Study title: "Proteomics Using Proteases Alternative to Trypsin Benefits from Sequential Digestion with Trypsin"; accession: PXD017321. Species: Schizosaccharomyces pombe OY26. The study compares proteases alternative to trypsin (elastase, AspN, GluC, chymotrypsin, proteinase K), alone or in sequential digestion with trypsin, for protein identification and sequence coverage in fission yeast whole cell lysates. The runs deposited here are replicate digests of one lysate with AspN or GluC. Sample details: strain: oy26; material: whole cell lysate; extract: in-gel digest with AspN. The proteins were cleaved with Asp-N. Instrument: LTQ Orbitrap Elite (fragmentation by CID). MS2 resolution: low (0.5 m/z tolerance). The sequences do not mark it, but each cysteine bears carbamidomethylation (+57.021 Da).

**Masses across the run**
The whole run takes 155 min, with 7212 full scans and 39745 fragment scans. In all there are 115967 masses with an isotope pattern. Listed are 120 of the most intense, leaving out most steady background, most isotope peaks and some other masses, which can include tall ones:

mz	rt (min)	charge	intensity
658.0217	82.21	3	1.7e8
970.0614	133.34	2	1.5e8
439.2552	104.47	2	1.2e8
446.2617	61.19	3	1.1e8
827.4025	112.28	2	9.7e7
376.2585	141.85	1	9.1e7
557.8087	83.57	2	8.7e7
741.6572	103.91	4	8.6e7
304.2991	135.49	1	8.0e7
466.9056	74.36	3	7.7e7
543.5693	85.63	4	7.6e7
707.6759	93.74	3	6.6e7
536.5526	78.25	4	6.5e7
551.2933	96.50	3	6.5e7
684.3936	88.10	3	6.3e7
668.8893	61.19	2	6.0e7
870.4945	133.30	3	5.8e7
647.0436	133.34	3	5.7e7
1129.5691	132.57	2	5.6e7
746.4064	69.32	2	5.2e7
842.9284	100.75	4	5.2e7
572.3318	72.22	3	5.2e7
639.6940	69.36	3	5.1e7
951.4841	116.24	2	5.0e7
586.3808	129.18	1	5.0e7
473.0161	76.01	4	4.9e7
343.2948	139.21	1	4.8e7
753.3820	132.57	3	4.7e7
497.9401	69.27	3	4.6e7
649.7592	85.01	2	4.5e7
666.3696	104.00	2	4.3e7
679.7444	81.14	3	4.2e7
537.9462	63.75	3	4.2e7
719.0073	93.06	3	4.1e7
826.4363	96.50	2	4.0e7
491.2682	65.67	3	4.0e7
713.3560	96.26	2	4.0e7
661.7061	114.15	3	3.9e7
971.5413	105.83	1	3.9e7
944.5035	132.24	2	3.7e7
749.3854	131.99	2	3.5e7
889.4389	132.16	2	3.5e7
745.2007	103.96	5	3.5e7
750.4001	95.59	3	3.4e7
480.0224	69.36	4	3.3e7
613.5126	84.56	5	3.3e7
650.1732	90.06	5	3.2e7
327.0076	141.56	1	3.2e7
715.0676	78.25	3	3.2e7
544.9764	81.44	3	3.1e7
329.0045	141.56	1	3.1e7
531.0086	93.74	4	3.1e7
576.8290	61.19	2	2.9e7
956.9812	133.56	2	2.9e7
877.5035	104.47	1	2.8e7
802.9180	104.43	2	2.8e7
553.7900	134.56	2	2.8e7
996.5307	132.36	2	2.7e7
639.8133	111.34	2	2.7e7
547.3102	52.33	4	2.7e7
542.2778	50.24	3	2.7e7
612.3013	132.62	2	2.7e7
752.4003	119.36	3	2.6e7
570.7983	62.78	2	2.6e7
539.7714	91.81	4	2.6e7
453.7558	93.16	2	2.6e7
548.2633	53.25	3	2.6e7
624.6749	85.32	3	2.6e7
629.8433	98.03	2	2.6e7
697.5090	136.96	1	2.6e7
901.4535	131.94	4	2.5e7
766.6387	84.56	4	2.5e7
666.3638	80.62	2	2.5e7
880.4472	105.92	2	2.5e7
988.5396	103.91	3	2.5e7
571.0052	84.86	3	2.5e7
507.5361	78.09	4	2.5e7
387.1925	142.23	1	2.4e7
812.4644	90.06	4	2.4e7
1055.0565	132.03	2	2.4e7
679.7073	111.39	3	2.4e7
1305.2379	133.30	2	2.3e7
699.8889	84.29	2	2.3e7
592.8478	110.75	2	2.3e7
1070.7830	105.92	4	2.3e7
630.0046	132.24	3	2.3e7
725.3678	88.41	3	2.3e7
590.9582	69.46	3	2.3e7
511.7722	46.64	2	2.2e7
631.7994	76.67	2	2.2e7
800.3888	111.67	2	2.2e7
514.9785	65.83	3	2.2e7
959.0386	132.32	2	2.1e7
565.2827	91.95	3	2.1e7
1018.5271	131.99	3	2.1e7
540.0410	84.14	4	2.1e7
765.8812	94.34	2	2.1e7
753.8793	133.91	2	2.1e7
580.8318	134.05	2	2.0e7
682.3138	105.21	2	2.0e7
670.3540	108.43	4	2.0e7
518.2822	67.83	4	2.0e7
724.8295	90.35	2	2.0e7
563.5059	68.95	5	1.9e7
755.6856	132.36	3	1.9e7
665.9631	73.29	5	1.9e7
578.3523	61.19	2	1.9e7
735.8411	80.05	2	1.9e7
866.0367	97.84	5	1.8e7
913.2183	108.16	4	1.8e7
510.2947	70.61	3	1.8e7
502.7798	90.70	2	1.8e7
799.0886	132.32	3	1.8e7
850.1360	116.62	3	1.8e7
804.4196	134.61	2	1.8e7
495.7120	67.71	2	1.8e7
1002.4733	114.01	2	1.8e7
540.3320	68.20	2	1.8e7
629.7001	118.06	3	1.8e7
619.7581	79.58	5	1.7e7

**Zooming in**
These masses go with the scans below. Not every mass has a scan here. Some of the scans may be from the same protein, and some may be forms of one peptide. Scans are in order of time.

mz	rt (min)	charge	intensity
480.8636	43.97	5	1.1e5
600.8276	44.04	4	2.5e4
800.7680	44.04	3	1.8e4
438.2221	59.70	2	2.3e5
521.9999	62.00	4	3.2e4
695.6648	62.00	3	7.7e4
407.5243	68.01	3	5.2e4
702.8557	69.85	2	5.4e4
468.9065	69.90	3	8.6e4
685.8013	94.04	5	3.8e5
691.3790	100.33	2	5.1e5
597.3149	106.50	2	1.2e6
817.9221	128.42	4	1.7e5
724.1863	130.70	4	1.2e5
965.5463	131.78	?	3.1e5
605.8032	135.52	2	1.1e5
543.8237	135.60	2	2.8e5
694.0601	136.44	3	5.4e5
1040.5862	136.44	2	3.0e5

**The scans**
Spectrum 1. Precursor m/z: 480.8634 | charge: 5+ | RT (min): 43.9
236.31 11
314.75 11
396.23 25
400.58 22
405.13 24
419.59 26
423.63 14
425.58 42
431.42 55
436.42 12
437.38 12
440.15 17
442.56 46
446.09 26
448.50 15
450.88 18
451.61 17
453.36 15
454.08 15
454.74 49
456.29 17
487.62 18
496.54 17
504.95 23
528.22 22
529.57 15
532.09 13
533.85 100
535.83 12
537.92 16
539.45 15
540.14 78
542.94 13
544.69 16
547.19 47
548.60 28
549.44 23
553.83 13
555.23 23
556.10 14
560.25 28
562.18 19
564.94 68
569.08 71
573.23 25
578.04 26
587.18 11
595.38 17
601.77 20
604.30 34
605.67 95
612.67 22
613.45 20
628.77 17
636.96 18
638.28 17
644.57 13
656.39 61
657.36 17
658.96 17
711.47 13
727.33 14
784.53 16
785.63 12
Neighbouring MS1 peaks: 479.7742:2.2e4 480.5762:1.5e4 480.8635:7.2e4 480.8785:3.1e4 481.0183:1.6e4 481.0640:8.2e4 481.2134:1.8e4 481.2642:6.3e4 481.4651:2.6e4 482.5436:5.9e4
Matches:
  DTVRALKPVEYHTMCKPVKK, probability 90%
Source protein: Probable acid phosphatase SPBC4.06 (SPBC4.06, Q9USS6)
Assignments: 564.94 y9²⁺, 431.42 y10³⁺, 656.39 b6, 784.53 b7, 555.23 b10²⁺, 636.96 b11²⁺, 657.36 b6+i

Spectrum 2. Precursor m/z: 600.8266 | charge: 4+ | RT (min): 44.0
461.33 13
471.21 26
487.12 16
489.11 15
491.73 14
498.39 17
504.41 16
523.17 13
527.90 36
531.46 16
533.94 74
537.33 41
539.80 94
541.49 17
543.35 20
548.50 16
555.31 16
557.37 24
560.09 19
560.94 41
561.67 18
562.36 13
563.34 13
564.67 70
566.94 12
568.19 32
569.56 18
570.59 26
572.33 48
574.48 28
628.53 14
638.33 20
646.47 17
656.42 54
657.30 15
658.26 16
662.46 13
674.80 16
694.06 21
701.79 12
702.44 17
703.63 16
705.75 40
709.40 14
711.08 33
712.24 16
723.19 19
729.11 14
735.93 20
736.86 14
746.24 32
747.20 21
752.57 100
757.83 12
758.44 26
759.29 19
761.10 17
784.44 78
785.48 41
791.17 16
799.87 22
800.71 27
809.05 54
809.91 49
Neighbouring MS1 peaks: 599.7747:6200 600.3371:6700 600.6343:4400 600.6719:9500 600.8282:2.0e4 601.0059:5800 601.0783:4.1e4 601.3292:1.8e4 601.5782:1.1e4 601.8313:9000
The same neutral mass as scan 1, at another charge and at about the same time. Shared peaks include scan 1's b6, b7 and b10²⁺.
Matches:
  DTVRALKPVEYHTMCKPVKK, probability 99%
Source protein: Probable acid phosphatase SPBC4.06 (SPBC4.06, Q9USS6)
Assignments: 471.21 y4, 646.47 y10²⁺, 711.08 y11²⁺, 809.05 y13²⁺, 539.80 y13³⁺, 543.35 b5, 656.42 b6, 784.44 b7, 555.31 b10²⁺, 705.75 b12²⁺, 657.30 b6+i, 785.48 b7+i

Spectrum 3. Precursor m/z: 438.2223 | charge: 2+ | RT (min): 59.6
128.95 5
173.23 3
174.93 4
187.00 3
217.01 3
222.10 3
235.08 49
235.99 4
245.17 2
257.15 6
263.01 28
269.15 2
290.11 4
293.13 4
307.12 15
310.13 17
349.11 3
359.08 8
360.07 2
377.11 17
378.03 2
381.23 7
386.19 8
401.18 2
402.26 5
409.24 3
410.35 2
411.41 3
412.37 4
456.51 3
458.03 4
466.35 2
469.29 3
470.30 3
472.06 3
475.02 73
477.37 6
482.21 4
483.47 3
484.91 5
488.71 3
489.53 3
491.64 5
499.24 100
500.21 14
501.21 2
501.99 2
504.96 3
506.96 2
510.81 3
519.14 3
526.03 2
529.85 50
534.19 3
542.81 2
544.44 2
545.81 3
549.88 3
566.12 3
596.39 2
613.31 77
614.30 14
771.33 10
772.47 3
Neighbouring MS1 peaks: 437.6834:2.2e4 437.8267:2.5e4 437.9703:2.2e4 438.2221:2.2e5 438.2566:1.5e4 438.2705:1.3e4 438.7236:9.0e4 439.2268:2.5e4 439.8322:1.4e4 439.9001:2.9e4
Matches:
  DFNPNLR, probability 95%
Source protein: Probable acid phosphatase SPBC4.06 (SPBC4.06, Q9USS6)
Assignments: 402.26 y3, 499.24 y4, 613.31 y5, 307.12 y5²⁺, 263.01 b2, 377.11 b3, 482.21 y4-NH3, 359.08 b3-H2O, 235.08 a2, 349.11 a3, 378.03 b3+i, 500.21 y4+i, 614.30 y5+i

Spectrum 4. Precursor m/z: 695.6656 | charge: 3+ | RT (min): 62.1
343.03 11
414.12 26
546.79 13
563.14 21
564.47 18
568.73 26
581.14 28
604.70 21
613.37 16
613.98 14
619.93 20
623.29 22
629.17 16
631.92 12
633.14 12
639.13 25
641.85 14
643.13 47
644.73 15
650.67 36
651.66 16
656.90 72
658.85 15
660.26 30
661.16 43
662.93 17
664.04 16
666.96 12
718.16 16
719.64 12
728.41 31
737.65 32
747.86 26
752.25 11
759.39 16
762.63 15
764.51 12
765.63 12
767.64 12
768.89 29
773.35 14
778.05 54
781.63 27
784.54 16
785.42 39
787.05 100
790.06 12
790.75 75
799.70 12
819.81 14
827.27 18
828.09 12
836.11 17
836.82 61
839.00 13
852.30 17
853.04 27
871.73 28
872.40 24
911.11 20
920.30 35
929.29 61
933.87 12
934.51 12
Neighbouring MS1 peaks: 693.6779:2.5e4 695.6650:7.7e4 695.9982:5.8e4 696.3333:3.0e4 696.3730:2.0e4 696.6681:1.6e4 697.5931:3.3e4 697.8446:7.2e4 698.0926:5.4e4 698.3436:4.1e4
Matches:
  DLNAVVYHHGTSASGGHYTV, probability 90%
Source protein: Probable ubiquitin carboxyl-terminal hydrolase 3 (ubp3, O94269)
Assignments: 737.65 y14²⁺, 787.05 y15²⁺, 836.82 y16²⁺, 929.29 y18²⁺, 343.03 b3, 414.12 b4, 933.87 b18²⁺, 656.90 b19³⁺

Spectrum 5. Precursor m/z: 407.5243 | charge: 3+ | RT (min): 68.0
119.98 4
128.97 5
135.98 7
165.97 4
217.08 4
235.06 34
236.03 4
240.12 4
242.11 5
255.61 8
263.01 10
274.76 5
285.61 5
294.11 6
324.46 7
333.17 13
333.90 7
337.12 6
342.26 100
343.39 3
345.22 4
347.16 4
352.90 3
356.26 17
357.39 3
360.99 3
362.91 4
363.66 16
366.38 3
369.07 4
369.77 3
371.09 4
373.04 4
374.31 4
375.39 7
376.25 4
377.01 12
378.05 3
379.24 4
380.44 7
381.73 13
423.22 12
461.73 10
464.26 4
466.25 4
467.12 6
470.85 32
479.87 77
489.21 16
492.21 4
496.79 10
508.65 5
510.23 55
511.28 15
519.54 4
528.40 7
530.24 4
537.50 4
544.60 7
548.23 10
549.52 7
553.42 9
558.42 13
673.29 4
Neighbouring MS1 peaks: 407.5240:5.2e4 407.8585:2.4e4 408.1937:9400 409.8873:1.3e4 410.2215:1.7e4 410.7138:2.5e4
Matches:
  DFREYSEKF, probability 99%
Source protein: Probable ubiquitin carboxyl-terminal hydrolase 3 (ubp3, O94269)
Assignments: 165.97 y1, 294.11 y2, 423.22 y3, 510.23 y4, 255.61 y4²⁺, 673.29 y5, 479.87 y7²⁺, 553.42 y8²⁺, 263.01 b2, 548.23 b4, 356.26 b5²⁺, 470.85 y7-H2O²⁺, 235.06 a2, 119.98 imm(F), 135.98 imm(Y), 511.28 y4+i

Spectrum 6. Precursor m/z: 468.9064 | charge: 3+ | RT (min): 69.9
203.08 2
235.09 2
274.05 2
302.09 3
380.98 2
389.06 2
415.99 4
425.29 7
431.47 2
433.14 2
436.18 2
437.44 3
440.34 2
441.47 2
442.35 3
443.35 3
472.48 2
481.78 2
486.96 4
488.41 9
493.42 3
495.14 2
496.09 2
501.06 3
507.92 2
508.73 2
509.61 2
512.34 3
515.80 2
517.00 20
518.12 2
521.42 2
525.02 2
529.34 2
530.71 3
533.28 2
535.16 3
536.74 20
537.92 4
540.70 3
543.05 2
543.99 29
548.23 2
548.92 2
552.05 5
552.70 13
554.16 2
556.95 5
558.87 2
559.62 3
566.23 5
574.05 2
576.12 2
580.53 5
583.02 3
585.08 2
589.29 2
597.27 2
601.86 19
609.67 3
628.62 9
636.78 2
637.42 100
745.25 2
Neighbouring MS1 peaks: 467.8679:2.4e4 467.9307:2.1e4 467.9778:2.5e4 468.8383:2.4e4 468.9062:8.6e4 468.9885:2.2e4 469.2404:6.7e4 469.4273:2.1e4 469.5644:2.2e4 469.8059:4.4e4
Matches:
  DWNLRKCSAAAL, probability 99%
Source protein: Importin subunit beta-2 (kap104, O14089)
Assignments: 552.70 y10²⁺, 302.09 b2, 601.86 b10²⁺, 637.42 b11²⁺

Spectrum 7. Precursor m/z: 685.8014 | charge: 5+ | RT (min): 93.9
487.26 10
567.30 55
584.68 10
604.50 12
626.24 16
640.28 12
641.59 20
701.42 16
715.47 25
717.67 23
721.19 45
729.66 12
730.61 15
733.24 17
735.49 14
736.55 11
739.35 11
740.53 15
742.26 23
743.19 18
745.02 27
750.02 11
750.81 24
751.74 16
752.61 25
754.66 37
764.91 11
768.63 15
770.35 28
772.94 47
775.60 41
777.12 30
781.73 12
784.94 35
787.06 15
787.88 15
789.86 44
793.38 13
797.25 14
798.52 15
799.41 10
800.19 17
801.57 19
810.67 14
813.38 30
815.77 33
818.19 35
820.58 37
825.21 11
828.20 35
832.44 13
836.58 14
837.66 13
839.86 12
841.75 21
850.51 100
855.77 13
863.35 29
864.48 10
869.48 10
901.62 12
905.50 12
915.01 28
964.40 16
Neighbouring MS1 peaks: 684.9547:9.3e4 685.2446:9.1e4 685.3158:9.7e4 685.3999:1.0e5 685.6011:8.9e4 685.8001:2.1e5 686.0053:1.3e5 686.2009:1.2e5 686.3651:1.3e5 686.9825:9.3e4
Matches: not identified

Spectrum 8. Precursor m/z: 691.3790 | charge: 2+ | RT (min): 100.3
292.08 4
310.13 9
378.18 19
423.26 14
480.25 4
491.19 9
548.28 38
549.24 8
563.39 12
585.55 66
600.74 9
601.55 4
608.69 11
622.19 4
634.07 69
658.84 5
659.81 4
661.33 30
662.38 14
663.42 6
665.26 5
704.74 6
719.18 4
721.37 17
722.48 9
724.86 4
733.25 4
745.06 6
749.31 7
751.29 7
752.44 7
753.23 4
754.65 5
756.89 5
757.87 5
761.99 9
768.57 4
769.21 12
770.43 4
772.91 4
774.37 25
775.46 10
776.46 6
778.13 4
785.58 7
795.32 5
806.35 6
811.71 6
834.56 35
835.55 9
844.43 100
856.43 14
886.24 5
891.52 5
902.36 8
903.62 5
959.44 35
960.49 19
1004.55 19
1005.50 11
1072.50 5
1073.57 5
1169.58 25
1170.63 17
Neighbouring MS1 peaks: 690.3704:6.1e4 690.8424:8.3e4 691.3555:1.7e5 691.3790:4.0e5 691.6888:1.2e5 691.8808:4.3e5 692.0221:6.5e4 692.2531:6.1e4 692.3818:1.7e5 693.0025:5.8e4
Matches:
  DPPLGQIIGICAK, probability 99%
Source protein: Importin subunit beta-2 (kap104, O14089)
Assignments: 378.18 y3, 491.19 y4, 548.28 y5, 661.33 y6, 774.37 y7, 902.36 y8, 959.44 y9, 1169.58 y11, 585.55 y11²⁺, 634.07 y12²⁺, 310.13 b3, 423.26 b4, 480.25 b5, 721.37 b7, 834.56 b8, 891.52 b9, 1004.55 b10, 292.08 b3-H2O, 549.24 y5+i, 662.38 y6+i, 722.48 b7+i, 775.46 y7+i, 835.55 b8+i, 960.49 y9+i, 1005.50 b10+i, 1170.63 y11+i

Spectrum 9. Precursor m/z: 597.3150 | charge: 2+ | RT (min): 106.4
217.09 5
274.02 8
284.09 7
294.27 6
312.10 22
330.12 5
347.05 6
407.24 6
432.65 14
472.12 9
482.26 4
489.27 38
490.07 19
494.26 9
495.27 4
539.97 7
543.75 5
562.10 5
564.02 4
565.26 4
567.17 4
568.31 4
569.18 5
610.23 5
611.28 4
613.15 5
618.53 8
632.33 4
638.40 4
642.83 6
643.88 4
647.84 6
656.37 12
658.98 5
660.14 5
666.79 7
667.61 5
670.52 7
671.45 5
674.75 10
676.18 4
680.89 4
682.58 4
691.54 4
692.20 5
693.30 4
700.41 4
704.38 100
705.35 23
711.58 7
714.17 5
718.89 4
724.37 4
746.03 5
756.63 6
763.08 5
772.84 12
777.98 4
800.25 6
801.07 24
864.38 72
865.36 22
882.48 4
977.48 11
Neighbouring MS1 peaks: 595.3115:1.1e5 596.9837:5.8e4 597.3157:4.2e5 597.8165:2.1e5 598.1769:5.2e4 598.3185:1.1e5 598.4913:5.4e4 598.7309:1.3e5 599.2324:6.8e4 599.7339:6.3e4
Matches:
  DTICPLSIFK, probability 99%
Source protein: Probable acid phosphatase SPBC4.06 (SPBC4.06, Q9USS6)
Assignments: 294.27 y2, 407.24 y3, 494.26 y4, 704.38 y6, 864.38 y7, 432.65 y7²⁺, 977.48 y8, 489.27 y8²⁺, 217.09 b2, 330.12 b3, 700.41 b6, 312.10 b3-H2O, 472.12 b4-H2O, 569.18 b5-H2O, 882.48 b8-H2O, 495.27 y4+i, 705.35 y6+i, 865.36 y7+i

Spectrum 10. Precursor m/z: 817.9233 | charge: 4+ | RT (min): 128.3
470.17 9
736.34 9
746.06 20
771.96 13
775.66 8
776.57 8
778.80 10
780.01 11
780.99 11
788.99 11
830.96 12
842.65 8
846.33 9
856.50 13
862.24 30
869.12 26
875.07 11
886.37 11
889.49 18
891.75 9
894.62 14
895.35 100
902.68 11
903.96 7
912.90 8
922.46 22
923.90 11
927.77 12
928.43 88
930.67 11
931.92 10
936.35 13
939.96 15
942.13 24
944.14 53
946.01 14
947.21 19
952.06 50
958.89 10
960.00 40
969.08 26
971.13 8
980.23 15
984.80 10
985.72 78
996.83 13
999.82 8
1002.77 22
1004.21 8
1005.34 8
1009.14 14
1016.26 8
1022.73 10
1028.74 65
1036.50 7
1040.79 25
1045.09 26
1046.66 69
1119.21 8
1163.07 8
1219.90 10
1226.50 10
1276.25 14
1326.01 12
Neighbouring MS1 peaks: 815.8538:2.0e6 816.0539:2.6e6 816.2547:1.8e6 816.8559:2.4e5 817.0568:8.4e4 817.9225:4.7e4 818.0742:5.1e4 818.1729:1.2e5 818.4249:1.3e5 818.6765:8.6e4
Matches:
  DAETAVVEEWFGGYKVSKLMRQLGAGSLLN, probability 75%
Source protein: Probable acid phosphatase SPBC4.06 (SPBC4.06, Q9USS6), if the peptide is right
Assignments: 1028.74 y10, 939.96 y17²⁺, 996.83 y19²⁺, 1163.07 y21²⁺, 862.24 y23³⁺, 891.75 b16²⁺, 470.17 b5-H2O, 1046.66 b19-H2O²⁺ or b29³⁺

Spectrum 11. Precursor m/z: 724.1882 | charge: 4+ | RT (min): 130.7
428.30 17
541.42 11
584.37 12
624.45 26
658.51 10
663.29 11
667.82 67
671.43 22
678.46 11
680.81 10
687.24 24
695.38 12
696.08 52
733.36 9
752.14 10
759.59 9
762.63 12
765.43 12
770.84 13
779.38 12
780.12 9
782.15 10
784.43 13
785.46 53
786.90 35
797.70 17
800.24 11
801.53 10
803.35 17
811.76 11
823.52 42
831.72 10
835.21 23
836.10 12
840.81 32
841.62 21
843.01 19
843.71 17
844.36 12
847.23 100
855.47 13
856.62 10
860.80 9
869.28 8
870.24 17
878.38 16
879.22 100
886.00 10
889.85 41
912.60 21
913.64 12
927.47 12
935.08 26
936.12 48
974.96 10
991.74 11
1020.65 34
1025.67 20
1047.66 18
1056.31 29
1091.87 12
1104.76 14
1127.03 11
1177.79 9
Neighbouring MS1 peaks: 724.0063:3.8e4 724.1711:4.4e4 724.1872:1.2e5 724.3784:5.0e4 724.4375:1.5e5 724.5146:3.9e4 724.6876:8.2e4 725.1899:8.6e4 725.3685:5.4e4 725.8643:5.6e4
Matches:
  DLKALTAAAGIIAIKRIFNEISPLNKL, probability 99%
Source protein: Uncharacterized AAA domain-containing protein C16E9.10c (SPBC16E9.10c, O14325)
Assignments: 584.37 y5, 671.43 y6, 786.90 y13²⁺, 843.01 y14²⁺, 935.08 y16²⁺, 1127.03 y21²⁺, 785.46 y22³⁺, 428.30 b4, 541.42 b5, 855.47 b9, 912.60 b10, 1025.67 b11, 860.80 b17²⁺, 624.45 b6-H2O, 695.38 b7-H2O, 784.43 b8 or y7

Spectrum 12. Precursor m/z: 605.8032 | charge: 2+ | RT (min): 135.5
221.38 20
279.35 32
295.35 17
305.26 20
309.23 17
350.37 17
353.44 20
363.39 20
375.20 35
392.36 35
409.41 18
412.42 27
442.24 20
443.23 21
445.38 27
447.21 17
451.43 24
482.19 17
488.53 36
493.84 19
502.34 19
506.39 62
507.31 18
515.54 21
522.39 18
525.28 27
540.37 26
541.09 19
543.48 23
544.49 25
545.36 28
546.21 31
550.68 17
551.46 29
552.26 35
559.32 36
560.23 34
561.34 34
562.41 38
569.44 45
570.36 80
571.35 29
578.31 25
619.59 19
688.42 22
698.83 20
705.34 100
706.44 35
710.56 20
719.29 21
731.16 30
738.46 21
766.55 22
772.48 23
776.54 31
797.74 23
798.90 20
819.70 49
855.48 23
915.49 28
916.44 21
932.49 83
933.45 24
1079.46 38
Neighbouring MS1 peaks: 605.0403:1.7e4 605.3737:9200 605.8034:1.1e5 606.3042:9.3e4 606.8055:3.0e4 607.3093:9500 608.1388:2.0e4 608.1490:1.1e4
Matches:
  DAEEFLNLFL, probability 99%
Source protein: Probable ubiquitin carboxyl-terminal hydrolase 3 (ubp3, O94269)
Assignments: 279.35 y2, 392.36 y3, 506.39 y4, 619.59 y5, 766.55 y6, 445.38 b4, 705.34 b6, 932.49 b8, 1079.46 b9, 915.49 b8-NH3, 507.31 y4+i, 706.44 b6+i, 916.44 b8-NH3+i, 933.45 b8+i

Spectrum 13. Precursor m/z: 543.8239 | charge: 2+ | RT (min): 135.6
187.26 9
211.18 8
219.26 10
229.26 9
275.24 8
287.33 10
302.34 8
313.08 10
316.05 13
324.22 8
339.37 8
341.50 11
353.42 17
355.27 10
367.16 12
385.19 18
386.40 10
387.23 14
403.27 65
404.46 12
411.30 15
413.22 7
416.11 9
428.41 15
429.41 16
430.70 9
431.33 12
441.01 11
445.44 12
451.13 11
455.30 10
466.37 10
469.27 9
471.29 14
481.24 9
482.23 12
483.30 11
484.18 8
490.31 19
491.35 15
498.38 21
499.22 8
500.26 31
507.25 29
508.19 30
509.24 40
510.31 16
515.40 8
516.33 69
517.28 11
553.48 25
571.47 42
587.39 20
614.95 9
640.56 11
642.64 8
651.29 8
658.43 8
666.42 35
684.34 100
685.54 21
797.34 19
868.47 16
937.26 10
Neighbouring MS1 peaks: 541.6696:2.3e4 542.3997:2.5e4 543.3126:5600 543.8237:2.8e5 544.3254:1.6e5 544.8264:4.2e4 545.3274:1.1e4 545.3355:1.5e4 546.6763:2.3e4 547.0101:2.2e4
Matches:
  DVTIAAILASL, probability 99%
Source protein: Probable acid phosphatase SPBC4.06 (SPBC4.06, Q9USS6)
Assignments: 219.26 y2, 403.27 y4, 516.33 y5, 587.39 y6, 658.43 y7, 316.05 b3, 500.26 b5, 571.47 b6, 684.34 b7, 868.47 b9, 385.19 y4-H2O, 411.30 b4-H2O, 482.23 b5-H2O, 666.42 b7-H2O, 404.46 y4+i, 517.28 y5+i

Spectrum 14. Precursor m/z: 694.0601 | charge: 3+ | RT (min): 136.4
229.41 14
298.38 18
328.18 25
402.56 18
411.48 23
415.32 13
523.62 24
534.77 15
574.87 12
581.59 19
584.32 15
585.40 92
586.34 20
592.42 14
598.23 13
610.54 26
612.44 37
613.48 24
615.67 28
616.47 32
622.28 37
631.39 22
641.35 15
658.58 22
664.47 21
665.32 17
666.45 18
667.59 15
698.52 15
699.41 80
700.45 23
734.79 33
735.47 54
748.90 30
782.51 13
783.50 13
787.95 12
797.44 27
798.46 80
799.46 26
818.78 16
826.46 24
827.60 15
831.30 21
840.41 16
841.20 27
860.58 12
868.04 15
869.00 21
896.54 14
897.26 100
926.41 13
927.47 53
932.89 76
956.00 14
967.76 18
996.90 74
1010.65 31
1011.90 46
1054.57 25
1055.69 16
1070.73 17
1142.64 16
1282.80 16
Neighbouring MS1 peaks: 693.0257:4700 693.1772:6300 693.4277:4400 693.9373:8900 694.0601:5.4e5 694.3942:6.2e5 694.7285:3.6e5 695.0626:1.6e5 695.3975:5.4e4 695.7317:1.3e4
Matches:
  DLVSGIIQALGSQVSPLLAQA, probability 99%
Source protein: Importin subunit beta-2 (kap104, O14089)
Assignments: 612.44 y6, 699.41 y7, 798.46 y8, 926.41 y9, 1070.73 y11, 328.18 b3, 415.32 b4, 585.40 b6, 698.52 b7, 826.46 b8, 1010.65 b10, 534.77 b11²⁺, 1282.80 b13, 734.79 b15²⁺, 896.54 b18²⁺, 586.34 b6+i, 700.45 y7+i, 799.46 y8+i, 827.60 b8+i

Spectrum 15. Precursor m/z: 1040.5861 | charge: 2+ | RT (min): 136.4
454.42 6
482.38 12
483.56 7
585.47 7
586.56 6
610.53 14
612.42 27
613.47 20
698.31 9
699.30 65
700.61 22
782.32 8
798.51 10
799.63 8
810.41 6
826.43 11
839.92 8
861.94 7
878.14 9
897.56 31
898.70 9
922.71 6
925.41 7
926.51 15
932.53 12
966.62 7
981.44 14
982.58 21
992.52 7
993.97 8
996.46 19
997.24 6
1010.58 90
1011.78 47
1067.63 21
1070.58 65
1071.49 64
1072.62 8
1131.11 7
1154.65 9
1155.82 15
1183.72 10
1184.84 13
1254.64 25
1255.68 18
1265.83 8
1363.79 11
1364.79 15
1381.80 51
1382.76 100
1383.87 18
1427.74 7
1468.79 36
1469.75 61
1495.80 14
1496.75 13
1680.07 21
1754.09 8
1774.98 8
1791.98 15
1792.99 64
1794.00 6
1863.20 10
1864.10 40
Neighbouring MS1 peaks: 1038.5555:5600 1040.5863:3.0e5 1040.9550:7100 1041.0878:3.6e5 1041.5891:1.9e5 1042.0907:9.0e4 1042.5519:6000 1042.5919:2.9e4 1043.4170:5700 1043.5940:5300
Same neutral mass as scan 14, in a different charge state and at about the same time. The peaks in common include scan 14's b7, b8, b10, y6, y7, y8, y9 and y11.
Matches:
  DLVSGIIQALGSQVSPLLAQA, probability 99%
Source protein: Importin subunit beta-2 (kap104, O14089)
Assignments: 612.42 y6, 699.30 y7, 798.51 y8, 926.51 y9, 1070.58 y11, 1183.72 y12, 1254.64 y13, 1382.76 y14, 1495.80 y15, 585.47 b6, 698.31 b7, 826.43 b8, 897.56 b9, 1010.58 b10, 1067.63 b11, 1154.65 b12, 1381.80 b14, 1468.79 b15, 1791.98 b18, 1863.20 b19, 996.46 y10-NH3, 992.52 b10-H2O, 1265.83 b13-NH3, 1363.79 b14-H2O, 1774.98 b18-NH3, 982.58 a10, 1364.79 y14-H2O or b14-NH3, 898.70 b9+i, 1011.78 b10+i, 1255.68 y13+i, 1383.87 y14+i, 1496.75 y15+i

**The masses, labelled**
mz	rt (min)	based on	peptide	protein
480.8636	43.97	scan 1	DTVRALKPVEYHTMCKPVKK	SPBC4.06
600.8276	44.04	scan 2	DTVRALKPVEYHTMCKPVKK	SPBC4.06
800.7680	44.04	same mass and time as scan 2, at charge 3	DTVRALKPVEYHTMCKPVKK	SPBC4.06
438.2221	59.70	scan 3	DFNPNLR	SPBC4.06
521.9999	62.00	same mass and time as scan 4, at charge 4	DLNAVVYHHGTSASGGHYTV	ubp3
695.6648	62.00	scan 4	DLNAVVYHHGTSASGGHYTV	ubp3
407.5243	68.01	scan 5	DFREYSEKF	ubp3
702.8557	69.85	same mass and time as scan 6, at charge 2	DWNLRKCSAAAL	kap104
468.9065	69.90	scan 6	DWNLRKCSAAAL	kap104
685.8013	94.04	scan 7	unknown	-
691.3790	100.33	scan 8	DPPLGQIIGICAK	kap104
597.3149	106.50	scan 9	DTICPLSIFK	SPBC4.06
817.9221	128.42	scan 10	DAETAVVEEWFGGYKVSKLMRQLGAGSLLN (uncertain)	SPBC4.06, if the peptide is right
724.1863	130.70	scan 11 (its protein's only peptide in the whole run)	DLKALTAAAGIIAIKRIFNEISPLNKL	SPBC16E9.10c (rests on one peptide)
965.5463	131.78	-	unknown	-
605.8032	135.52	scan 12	DAEEFLNLFL	ubp3
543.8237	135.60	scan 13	DVTIAAILASL	SPBC4.06
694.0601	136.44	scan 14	DLVSGIIQALGSQVSPLLAQA	kap104
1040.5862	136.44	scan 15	DLVSGIIQALGSQVSPLLAQA	kap104

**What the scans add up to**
- Scans 1, 2, 3, 9 and 13: 4 peptides of Probable acid phosphatase SPBC4.06 (SPBC4.06, Q9USS6). These scans cover residues 259-265, 330-340 and 433-462 of its 462 residues. Scan 10 may belong here too.
- Scans 4, 5 and 12: 3 peptides of Probable ubiquitin carboxyl-terminal hydrolase 3 (ubp3, O94269). These scans cover residues 188-196, 228-237 and 437-456 of its 512 residues.
- Scans 6, 8, 14 and 15: 3 peptides of Importin subunit beta-2 (kap104, O14089). These scans cover residues 389-400 and 666-699 of its 910 residues.